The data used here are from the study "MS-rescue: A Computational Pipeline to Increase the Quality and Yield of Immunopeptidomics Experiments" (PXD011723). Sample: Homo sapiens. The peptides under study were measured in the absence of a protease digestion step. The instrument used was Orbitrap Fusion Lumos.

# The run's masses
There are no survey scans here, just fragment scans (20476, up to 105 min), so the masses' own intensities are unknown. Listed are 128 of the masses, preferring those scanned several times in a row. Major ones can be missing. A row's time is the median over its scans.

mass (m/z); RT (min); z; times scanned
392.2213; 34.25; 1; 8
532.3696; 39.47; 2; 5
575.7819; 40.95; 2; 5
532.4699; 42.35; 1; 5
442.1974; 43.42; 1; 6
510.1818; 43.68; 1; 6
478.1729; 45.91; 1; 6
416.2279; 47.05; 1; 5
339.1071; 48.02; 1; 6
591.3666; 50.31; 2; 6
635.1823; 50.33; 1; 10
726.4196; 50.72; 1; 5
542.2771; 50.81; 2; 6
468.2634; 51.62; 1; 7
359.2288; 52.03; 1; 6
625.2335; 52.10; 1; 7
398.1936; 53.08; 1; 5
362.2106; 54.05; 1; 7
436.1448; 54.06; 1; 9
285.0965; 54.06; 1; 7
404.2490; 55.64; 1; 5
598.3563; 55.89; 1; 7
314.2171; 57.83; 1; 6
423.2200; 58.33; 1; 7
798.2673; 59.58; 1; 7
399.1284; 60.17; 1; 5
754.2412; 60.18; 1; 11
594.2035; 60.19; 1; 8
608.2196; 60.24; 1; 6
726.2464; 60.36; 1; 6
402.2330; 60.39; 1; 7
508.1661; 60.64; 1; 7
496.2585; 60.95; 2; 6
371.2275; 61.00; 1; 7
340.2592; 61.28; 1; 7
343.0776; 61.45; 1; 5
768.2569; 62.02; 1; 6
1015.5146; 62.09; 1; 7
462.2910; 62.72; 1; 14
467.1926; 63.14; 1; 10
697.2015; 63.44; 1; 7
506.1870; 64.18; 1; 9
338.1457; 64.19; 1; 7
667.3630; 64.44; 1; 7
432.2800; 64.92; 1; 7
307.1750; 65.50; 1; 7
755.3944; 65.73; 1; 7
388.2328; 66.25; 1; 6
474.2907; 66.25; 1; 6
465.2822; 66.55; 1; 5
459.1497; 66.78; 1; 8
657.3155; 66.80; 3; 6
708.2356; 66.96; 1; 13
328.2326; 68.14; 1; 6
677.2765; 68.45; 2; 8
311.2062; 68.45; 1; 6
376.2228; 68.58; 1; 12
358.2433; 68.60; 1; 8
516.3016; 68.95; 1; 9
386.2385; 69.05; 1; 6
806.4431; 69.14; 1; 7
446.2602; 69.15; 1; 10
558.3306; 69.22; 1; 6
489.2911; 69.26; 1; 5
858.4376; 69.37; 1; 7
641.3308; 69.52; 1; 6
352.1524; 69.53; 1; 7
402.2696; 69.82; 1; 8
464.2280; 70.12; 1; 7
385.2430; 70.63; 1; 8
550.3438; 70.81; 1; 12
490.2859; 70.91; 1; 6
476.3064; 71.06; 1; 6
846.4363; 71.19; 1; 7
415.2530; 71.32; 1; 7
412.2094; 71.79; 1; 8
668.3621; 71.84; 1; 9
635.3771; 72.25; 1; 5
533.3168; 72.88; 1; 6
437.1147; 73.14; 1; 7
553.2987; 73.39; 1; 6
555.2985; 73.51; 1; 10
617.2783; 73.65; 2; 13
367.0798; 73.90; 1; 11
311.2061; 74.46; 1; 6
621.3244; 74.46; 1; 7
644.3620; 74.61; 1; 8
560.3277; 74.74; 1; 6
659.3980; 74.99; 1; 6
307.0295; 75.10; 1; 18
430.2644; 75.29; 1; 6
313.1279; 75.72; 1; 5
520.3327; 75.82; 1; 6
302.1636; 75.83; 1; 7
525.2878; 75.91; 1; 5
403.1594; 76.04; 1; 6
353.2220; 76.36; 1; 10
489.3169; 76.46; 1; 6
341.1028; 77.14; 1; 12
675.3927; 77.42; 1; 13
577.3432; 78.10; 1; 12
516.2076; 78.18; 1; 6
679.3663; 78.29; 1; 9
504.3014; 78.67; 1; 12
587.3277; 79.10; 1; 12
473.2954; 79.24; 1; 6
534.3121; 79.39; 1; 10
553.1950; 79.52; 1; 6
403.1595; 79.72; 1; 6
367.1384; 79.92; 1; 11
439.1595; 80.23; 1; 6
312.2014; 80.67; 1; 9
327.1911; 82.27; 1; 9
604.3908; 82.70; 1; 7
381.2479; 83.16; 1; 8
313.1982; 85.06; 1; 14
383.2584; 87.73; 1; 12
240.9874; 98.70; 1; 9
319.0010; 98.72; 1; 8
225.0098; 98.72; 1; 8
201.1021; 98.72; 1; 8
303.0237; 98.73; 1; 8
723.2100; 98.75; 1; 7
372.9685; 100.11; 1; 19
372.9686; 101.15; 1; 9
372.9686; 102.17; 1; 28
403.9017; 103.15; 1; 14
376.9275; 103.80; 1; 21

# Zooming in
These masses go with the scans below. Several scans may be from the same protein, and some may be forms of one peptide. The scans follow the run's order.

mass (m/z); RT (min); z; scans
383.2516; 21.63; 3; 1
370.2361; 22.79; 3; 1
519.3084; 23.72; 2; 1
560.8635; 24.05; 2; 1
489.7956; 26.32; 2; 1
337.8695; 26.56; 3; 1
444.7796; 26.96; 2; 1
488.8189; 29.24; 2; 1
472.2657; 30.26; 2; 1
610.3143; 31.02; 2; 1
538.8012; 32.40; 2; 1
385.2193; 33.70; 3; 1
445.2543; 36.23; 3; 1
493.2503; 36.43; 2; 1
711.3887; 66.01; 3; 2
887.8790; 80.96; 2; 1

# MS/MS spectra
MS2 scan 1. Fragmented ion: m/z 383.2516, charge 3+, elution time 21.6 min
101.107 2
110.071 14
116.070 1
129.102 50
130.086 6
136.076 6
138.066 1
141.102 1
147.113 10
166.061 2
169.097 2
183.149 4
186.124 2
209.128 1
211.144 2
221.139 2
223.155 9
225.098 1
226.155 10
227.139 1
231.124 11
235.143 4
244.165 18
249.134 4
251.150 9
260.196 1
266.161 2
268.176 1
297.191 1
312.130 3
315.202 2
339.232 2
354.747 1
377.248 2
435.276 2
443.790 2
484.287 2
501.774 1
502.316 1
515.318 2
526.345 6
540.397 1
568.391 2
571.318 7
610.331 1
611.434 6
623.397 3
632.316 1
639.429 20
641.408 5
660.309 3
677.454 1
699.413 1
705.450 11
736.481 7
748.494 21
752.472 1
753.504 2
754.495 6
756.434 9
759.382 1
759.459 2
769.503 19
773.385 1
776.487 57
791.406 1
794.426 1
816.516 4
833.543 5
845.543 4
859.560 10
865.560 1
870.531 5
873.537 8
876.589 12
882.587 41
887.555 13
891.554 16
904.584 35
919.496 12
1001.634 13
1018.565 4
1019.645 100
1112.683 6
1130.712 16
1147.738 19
Peak labels:
- a1, 101.107
- immonium H, 110.071
- y1-H2O, 129.102
- y1-NH3, 130.086
- internal AP-CO, 141.102
- y1, 147.113
- internal AP, 169.097
- internal HL-CO, 223.155
- y2-H2O, 226.155
- y2-NH3, 227.139
- y2, 244.165
- b2-NH3, 249.134
- internal HL, 251.150
- b2, 266.161
- y3-H2O, 297.191
- y3, 315.202
- p-H2O+++, 377.248
- b8-H2O++, 443.790
- y6, 641.408
- y7-NH3, 752.472
- y7, 769.503
- b7-NH3, 816.516
- b7, 833.543
- y8-NH3, 865.560
- a8, 876.589
- y8, 882.587
- b8-NH3, 887.555
- b8, 904.584
- b9, 1001.634
- y9, 1019.645
- p, 1147.738
Peptide matches:
1. KHLKRVAAPK - 0.99

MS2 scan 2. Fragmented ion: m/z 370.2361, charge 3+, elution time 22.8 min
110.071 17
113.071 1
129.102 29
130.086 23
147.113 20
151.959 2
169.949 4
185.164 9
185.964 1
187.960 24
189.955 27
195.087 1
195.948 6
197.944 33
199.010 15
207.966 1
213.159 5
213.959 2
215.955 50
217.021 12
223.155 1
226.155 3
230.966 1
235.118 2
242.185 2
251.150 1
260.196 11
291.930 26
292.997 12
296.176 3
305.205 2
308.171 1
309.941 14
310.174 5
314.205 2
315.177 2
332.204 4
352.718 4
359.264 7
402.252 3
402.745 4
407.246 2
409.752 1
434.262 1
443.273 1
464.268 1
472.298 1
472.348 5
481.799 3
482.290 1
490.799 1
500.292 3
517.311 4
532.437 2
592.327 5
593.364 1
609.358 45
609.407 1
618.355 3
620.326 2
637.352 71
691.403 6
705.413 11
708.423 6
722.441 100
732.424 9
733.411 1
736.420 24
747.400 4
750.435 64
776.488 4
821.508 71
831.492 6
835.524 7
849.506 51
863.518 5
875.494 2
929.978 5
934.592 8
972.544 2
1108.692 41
Peak labels:
- immonium H, 110.071
- y1-H2O, 129.102
- y1-NH3, 130.086
- y1, 147.113
- y2-H2O, 242.185
- y2, 260.196
- y5++, 305.205
- internal GHI, 308.171
- b6-H2O++, 310.174
- b3, 315.177
- y3, 359.264
- b4, 443.273
- a5, 472.298
- y4, 472.348
- b9++, 481.799
- b5, 500.292
- a6, 609.358
- y5, 609.407
- b6-NH3, 620.326
- b6, 637.352
- a7, 722.441
- b7-H2O, 732.424
- b7-NH3, 733.411
- b7, 750.435
- a8, 821.508
- b8-H2O, 831.492
- b8, 849.506
- p, 1108.692
Peptide matches:
1. GTRKGHIVIK - 0.99

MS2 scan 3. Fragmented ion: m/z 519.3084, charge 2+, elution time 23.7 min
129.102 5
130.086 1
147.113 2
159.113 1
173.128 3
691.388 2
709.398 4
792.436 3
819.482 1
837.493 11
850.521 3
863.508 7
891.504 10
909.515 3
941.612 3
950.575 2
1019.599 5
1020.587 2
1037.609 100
Peak labels:
- y1-H2O, 129.102
- y1-NH3, 130.086
- y1, 147.113
- a2, 173.128
- y6-H2O, 691.388
- y6, 709.398
- b7, 792.436
- y7-H2O, 819.482
- y7, 837.493
- a8, 863.508
- b8, 891.504
- y8, 950.575
- p, 1037.609
Peptide matches:
1. SLKSRGYVK - 0.99

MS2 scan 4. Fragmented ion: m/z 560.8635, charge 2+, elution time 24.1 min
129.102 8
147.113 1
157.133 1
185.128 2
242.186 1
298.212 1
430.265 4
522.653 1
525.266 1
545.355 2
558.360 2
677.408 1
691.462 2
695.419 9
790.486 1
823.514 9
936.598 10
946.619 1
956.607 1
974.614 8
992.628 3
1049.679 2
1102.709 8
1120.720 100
Peak labels:
- y1-H2O, 129.102
- y1, 147.113
- a2, 157.133
- b2, 185.128
- b3, 298.212
- y4, 430.265
- b5-H2O, 545.355
- y5, 558.360
- y6-H2O, 677.408
- b6, 691.462
- y6, 695.419
- y7, 823.514
- y8, 936.598
- a9, 946.619
- b9-H2O, 956.607
- b9, 974.614
- y9, 1049.679
- p, 1120.720
Peptide matches:
1. ALIKHKPSVK - 0.99

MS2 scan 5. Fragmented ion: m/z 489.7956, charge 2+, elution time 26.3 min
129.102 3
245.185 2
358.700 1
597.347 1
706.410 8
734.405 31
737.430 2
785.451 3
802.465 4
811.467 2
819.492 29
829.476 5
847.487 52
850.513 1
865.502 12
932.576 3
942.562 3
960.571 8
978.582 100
Peak labels:
- y2, 245.185
- b7-H2O++, 358.700
- b6, 597.347
- a7, 706.410
- b7, 734.405
- a8, 819.492
- b8-H2O, 829.476
- b8, 847.487
- p, 978.582
Peptide matches:
1. GPRKGTHLL - 0.90

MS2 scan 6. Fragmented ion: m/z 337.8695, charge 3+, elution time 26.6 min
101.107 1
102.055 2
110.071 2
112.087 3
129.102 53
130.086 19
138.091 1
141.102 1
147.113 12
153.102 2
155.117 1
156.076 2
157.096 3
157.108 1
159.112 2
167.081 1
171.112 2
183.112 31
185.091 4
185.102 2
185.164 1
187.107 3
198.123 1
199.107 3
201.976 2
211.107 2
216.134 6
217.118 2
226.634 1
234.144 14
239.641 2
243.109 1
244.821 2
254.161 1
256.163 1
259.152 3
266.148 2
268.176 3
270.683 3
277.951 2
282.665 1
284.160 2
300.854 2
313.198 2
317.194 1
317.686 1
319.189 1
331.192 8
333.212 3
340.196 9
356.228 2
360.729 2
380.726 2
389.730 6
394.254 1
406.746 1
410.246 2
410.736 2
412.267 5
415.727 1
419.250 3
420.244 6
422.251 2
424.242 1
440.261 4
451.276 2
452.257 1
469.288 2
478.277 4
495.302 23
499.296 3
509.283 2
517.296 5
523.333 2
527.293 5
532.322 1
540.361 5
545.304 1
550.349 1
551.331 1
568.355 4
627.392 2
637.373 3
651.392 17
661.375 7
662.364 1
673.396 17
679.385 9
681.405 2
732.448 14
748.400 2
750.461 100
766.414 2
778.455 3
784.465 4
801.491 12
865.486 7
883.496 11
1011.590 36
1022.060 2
Peak labels:
- immonium K, 101.107
- immonium R-NH3, 112.087
- y1-H2O, 129.102
- y1-NH3, 130.086
- y1, 147.113
- a2, 183.112
- b2, 211.107
- y2-H2O, 216.134
- y2-NH3, 217.118
- y2, 234.144
- b4-NH3++, 239.641
- y5++, 259.152
- internal PSV-H2O, 266.148
- internal PSV, 284.160
- b6-H2O++, 331.192
- y3, 333.212
- b6++, 340.196
- b7-H2O++, 380.726
- b7++, 389.730
- y4, 420.244
- b8-H2O++, 424.242
- internal RPSV, 440.261
- internal KRPS, 469.288
- b4-NH3, 478.277
- b4, 495.302
- y5, 517.296
- a6, 651.392
- b6-H2O, 661.375
- b6-NH3, 662.364
- y6, 673.396
- b6, 679.385
- a7, 750.461
- b7, 778.455
- y7-NH3, 784.465
- y7, 801.491
- b8, 865.486
- p, 1011.590
Peptide matches:
1. [Gln->pyro-Glu]-QVKRPSVSK - 0.99

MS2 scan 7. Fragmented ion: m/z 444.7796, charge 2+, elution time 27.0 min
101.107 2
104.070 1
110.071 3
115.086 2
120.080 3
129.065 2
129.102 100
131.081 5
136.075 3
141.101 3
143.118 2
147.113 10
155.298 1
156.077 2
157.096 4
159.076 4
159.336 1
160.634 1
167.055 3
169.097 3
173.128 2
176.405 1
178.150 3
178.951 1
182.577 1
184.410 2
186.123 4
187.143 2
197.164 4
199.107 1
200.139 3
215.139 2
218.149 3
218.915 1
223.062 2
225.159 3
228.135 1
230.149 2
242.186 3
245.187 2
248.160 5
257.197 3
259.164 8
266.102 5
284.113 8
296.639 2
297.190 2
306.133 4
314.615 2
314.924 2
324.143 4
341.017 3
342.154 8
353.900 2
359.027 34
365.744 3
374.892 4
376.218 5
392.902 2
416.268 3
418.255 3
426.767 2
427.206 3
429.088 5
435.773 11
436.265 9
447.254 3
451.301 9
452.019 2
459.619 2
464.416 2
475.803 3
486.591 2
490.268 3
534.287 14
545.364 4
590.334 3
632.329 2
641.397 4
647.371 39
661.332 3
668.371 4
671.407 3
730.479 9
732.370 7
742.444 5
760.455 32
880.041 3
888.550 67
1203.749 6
Peak labels:
- a1, 101.107
- y1-H2O, 129.102
- y1, 147.113
- b2-NH3, 225.159
- y2-H2O, 230.149
- b2, 242.186
- y2, 248.160
- y4, 376.218
- p-H2O++, 435.773
- p-NH3++, 436.265
- y5, 447.254
- y6, 534.287
- b7, 641.397
- y7, 647.371
- b8, 742.444
- y8, 760.455
- p, 888.550
Peptide matches:
1. KLLSAGATK - 0.99

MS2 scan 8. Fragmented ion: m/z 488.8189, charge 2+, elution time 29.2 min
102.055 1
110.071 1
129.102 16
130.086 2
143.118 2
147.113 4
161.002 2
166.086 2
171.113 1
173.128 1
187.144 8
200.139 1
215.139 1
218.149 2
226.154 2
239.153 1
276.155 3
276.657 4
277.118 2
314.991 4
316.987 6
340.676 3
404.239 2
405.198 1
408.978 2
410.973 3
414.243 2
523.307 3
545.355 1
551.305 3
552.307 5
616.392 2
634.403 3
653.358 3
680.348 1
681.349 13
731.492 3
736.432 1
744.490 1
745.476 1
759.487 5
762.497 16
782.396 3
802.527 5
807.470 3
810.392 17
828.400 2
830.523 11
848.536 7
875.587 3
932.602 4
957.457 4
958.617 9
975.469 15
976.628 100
Peak labels:
- y1-H2O, 129.102
- y1-NH3, 130.086
- y1, 147.113
- a2, 187.144
- y2-H2O, 200.139
- b2, 215.139
- y2, 218.149
- y5, 634.403
- a6, 731.492
- y6-NH3, 745.476
- b6, 759.487
- y6, 762.497
- a7, 802.527
- b7, 830.523
- y7, 875.587
- p, 976.628
Peptide matches:
1. TIKRFLAK - 0.99

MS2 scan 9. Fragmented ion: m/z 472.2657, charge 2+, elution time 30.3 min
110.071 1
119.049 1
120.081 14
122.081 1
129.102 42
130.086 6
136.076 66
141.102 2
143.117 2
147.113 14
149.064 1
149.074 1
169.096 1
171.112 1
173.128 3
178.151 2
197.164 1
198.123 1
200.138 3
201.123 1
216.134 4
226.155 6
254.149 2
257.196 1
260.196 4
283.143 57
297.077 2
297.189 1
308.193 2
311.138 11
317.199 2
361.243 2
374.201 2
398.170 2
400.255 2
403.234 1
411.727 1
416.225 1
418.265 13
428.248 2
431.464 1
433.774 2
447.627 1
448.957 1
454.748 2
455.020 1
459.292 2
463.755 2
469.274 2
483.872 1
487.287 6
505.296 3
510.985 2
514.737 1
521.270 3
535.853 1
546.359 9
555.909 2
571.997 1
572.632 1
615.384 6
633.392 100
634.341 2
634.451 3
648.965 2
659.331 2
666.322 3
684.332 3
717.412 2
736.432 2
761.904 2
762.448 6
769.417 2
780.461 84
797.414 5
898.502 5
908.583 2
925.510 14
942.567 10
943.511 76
Peak labels:
- immonium F, 120.081
- y1-H2O, 129.102
- y1-NH3, 130.086
- immonium Y, 136.076
- y1, 147.113
- internal SK-H2O, 198.123
- y4-NH3++, 201.123
- internal SK, 216.134
- y2, 260.196
- a2, 283.143
- y6-H2O++, 308.193
- b2, 311.138
- y6++, 317.199
- y3, 361.243
- internal SKGT, 374.201
- b3, 398.170
- y4-H2O, 400.255
- y4, 418.265
- p-NH3++, 463.755
- y5, 546.359
- y6-H2O, 615.384
- y6, 633.392
- b6-H2O, 666.322
- b6, 684.332
- y7-H2O, 762.448
- a7, 769.417
- y7, 780.461
- b7, 797.414
Peptide matches:
1. YFSKGTLK - 0.99

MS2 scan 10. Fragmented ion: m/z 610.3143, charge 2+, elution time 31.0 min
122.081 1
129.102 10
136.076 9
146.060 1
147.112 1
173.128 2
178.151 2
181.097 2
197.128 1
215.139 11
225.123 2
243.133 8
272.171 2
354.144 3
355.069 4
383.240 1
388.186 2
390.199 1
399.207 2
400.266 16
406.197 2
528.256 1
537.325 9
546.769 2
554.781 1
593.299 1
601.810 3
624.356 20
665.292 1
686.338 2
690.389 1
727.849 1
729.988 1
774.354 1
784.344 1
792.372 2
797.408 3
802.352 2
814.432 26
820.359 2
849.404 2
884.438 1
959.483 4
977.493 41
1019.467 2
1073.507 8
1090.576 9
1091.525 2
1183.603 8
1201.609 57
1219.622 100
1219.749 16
Peak labels: none
Peptide matches: no reliable match

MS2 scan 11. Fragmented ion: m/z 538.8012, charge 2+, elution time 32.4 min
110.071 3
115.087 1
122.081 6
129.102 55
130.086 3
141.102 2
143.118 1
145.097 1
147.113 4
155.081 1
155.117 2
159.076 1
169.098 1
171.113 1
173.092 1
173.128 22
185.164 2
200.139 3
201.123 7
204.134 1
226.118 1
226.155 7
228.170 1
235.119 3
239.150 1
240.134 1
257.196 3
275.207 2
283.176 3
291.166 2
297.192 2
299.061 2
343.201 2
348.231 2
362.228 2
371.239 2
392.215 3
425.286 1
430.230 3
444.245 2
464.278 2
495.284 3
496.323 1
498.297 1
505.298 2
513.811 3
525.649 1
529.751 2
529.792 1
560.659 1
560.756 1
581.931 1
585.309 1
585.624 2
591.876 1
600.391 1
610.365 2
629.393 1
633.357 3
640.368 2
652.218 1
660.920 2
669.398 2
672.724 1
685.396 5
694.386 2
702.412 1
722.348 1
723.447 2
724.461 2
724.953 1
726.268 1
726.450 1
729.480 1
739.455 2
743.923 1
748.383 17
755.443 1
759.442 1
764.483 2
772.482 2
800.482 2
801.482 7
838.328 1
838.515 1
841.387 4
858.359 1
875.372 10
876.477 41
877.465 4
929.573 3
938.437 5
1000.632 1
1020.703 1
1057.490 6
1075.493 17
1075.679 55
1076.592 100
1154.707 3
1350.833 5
Peak labels:
- y1-H2O, 129.102
- y1-NH3, 130.086
- y1, 147.113
- a2, 173.128
- b2, 201.123
- y2, 204.134
- y3, 291.166
- b6++, 343.201
- y4, 392.215
- y8-NH3++, 430.230
- b4, 444.245
- y9++, 495.284
- y5, 505.298
- p-H2O++, 529.792
- y6, 633.357
- y7, 748.383
- y8, 876.477
- p, 1076.592
Peptide matches:
1. SLKDQITSGK - 0.99

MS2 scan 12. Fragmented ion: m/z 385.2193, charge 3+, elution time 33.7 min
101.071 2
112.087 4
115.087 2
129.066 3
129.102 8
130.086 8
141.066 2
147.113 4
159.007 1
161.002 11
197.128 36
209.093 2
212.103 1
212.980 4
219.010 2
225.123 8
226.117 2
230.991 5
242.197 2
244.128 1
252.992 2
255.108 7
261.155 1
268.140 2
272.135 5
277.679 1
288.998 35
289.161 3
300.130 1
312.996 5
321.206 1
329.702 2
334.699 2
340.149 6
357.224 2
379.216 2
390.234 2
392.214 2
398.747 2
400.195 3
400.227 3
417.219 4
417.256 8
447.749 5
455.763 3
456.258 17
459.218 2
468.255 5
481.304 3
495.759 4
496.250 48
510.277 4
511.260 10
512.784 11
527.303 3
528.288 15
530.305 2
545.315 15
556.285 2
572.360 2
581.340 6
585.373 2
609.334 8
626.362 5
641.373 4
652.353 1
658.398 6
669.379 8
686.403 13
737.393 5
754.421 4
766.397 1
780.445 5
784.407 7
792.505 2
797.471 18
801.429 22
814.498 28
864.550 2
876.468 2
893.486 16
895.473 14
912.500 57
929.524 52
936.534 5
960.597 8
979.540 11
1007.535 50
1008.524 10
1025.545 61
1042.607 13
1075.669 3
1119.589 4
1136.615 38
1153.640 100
Peak labels:
- immonium Q, 101.071
- immonium R-NH3, 112.087
- y1-H2O, 129.102
- y1-NH3, 130.086
- y1, 147.113
- a2, 197.128
- b2, 225.123
- y2-NH3, 244.128
- y2, 261.155
- internal DR, 272.135
- y5++, 329.702
- b3, 340.149
- p-H2O+++, 379.216
- y3-NH3, 400.227
- y3, 417.256
- y7-H2O++, 456.258
- a4, 468.255
- b8-NH3++, 495.759
- b4, 496.250
- y4-H2O, 527.303
- y4-NH3, 528.288
- y4, 545.315
- a5, 581.340
- b5, 609.334
- y5-NH3, 641.373
- y5, 658.398
- b6, 737.393
- y6-NH3, 797.471
- y6, 814.498
- b7-NH3, 876.468
- b7, 893.486
- y7-NH3, 912.500
- y7, 929.524
- a8, 979.540
- b8, 1007.535
- y8, 1042.607
- p, 1153.640
Peptide matches:
1. [Gln->pyro-Glu]-QLDRIQRNK - 0.99

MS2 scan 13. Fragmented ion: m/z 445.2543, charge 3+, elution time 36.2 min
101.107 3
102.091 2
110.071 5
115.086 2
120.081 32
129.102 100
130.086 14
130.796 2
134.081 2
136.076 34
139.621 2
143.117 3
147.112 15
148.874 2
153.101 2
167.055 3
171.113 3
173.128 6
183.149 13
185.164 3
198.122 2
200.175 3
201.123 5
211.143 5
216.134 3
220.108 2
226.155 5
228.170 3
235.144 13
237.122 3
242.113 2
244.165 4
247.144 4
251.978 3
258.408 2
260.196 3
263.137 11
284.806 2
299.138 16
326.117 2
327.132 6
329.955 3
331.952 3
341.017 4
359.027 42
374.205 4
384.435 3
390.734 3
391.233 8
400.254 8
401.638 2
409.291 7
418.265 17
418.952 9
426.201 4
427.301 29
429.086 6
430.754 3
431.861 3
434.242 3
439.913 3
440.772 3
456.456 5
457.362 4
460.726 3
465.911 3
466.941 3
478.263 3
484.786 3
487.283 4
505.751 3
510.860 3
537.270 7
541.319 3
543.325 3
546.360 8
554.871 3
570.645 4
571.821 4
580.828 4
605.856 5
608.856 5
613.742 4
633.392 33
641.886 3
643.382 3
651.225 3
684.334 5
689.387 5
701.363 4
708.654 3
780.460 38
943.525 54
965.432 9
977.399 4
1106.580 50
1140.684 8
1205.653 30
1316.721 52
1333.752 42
Compared with scan 9, this peptide measures about 390.22 Da heavier. Recurring here: scan 9's y1, y2, y4, y5, y6 and y7. Shifted by that mass: that scan's b2 to 701.363 (b5 here).
Peak labels:
- a1, 101.107
- immonium F, 120.081
- y1-H2O, 129.102
- y1-NH3, 130.086
- immonium Y, 136.076
- y1, 147.112
- internal SK-H2O, 198.122
- a2, 200.175
- y4-NH3++, 201.123
- b2-NH3, 211.143
- internal SK, 216.134
- b2, 228.170
- internal VY-CO, 235.144
- y2, 260.196
- internal VY, 263.137
- internal YY-CO, 299.138
- internal YY, 327.132
- b3-NH3, 374.205
- y7++, 390.734
- b3, 391.233
- y4-H2O, 400.254
- y4, 418.265
- internal VYY, 426.201
- b4-NH3, 537.270
- y5, 546.360
- y6, 633.392
- b5-NH3, 684.334
- b5, 701.363
- y7, 780.460
- y8, 943.525
- y9, 1106.580
- y10, 1205.653
- p, 1333.752
Peptide matches:
1. KVYYFSKGTLK - 0.99

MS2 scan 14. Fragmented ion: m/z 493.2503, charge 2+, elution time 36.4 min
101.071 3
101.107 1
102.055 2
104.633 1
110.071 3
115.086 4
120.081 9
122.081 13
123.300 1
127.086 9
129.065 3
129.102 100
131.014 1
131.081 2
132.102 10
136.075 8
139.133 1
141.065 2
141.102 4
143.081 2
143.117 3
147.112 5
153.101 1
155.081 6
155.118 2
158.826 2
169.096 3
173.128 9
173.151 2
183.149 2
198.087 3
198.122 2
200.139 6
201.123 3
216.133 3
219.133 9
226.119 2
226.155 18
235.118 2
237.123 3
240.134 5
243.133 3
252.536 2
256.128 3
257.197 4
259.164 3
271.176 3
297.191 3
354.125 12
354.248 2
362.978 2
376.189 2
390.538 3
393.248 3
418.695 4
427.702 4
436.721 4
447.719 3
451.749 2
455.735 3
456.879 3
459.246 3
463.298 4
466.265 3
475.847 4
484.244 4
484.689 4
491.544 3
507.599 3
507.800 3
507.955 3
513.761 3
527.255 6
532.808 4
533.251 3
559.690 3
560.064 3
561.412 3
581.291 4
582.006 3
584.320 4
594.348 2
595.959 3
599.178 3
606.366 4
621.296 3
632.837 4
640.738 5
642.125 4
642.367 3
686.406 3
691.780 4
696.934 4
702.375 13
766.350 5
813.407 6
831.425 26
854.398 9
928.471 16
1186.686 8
Peak labels:
- immonium E, 102.055
- a2, 127.086
- y1, 132.102
- b2, 155.081
- y2-H2O, 243.133
- a3, 256.128
- b8-H2O++, 418.695
- b8++, 427.702
- y8-H2O++, 455.735
- y4, 459.246
- p-H2O++, 484.244
- b5, 527.255
- y6, 702.375
- y7-H2O, 813.407
- y7, 831.425
- b8, 854.398
- y8, 928.471
Peptide matches:
1. GPESRPTEL - 0.90

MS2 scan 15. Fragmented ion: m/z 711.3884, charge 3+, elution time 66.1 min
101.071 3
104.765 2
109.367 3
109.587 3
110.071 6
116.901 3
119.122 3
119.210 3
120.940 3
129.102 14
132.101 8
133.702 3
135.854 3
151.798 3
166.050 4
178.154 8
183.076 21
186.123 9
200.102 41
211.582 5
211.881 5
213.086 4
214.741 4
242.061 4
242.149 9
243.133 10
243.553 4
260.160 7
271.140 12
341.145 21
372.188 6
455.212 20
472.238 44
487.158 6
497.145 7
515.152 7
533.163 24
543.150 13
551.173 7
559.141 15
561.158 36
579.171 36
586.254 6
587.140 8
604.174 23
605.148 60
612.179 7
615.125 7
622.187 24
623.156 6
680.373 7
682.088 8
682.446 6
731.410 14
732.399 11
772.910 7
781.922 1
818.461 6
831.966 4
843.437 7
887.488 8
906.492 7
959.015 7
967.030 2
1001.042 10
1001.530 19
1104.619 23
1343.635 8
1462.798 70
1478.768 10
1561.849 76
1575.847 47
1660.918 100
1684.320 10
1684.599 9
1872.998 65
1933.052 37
Peak labels:
- immonium Q, 101.071
- immonium H, 110.071
- y1, 132.101
- b2-NH3, 183.076
- internal GK, 186.123
- b2, 200.102
- internal PD, 213.086
- y2-H2O, 242.149
- y2-NH3, 243.133
- y2, 260.160
- b3, 271.140
- internal PDQ, 341.145
- b4, 372.188
- y4-NH3, 455.212
- y4, 472.238
- b15-NH3++, 772.910
- y8, 906.492
- y18++, 967.030
- b19++, 1001.042
- b15, 1561.849
- y14, 1575.847
- b16, 1660.918
- b18, 1872.998
- y18, 1933.052
Peptide matches:
1. AQATGKPPQYIAVHVVPDQL - 0.98

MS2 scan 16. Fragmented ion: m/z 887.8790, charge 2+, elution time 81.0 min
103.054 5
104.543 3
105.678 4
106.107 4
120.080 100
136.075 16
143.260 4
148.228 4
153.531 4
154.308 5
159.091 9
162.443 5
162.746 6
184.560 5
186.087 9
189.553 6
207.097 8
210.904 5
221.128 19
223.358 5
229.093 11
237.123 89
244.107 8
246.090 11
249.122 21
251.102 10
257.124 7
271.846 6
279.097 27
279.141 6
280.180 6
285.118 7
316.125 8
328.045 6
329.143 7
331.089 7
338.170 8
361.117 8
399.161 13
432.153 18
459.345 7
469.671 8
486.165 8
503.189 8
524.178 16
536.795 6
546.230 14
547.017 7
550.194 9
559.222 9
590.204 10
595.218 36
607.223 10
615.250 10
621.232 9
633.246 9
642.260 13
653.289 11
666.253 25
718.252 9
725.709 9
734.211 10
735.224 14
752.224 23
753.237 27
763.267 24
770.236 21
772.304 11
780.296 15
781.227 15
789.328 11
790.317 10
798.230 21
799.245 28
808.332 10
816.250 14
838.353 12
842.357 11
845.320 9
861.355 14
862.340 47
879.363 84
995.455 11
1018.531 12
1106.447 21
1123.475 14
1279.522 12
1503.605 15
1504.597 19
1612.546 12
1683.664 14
Peak labels:
- immonium F, 120.080
- immonium Y, 136.075
- immonium W, 159.091
- internal NA, 186.087
- internal TF-CO, 221.128
- internal NN, 229.093
- y2, 237.123
- internal GW, 244.107
- internal MN, 246.090
- internal TF, 249.122
- a2, 251.102
- internal NAA, 257.124
- b2, 279.097
- internal NNS, 316.125
- y3, 338.170
- internal DMN, 361.117
- internal DMNA, 432.153
- b4, 524.178
- b5, 595.218
- y6, 653.289
- b6, 666.253
- b7-NH3, 763.267
- b7, 780.296
- b8-H2O, 861.355
- b8-NH3, 862.340
- b8, 879.363
- y9, 995.455
Peptide matches:
1. YDMNAANVGWNNSTFA - 0.99

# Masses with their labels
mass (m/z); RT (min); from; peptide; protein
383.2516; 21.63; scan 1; KHLKRVAAPK; RPS4X (or a close relative)
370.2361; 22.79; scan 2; GTRKGHIVIK; RAPGEF6 (or a close relative)
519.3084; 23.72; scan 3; SLKSRGYVK; RPS10
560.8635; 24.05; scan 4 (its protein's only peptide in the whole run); ALIKHKPSVK; CCT6A (rests on one peptide)
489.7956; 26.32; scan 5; GPRKGTHLL; SUPT6H
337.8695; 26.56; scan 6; [Gln->pyro-Glu]-QVKRPSVSK; ESYT2
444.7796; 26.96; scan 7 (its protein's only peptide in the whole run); KLLSAGATK; PRPS2 (rests on one peptide)
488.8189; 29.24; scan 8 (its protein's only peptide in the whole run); TIKRFLAK; RPL39L (rests on one peptide)
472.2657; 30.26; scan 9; YFSKGTLK; RPA1
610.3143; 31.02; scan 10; not assigned; -
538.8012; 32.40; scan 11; SLKDQITSGK; CHEK2
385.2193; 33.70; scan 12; [Gln->pyro-Glu]-QLDRIQRNK; UNG
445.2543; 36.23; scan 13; KVYYFSKGTLK; RPA1
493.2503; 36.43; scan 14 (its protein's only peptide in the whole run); GPESRPTEL; CABIN1 (rests on one peptide)
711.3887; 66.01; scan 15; AQATGKPPQYIAVHVVPDQL; MIF
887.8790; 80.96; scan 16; YDMNAANVGWNNSTFA; MIF

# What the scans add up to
- Scans 9 and 13: 2 peptides of Replication protein A 70 kDa DNA-binding subunit (RPA1, P27694). These scans cover residues 253-263 of its 616 residues.
- Scans 15 and 16: 2 peptides of Macrophage migration inhibitory factor (MIF, P14174). These scans cover residues 28-47 and 100-115 of its 115 residues.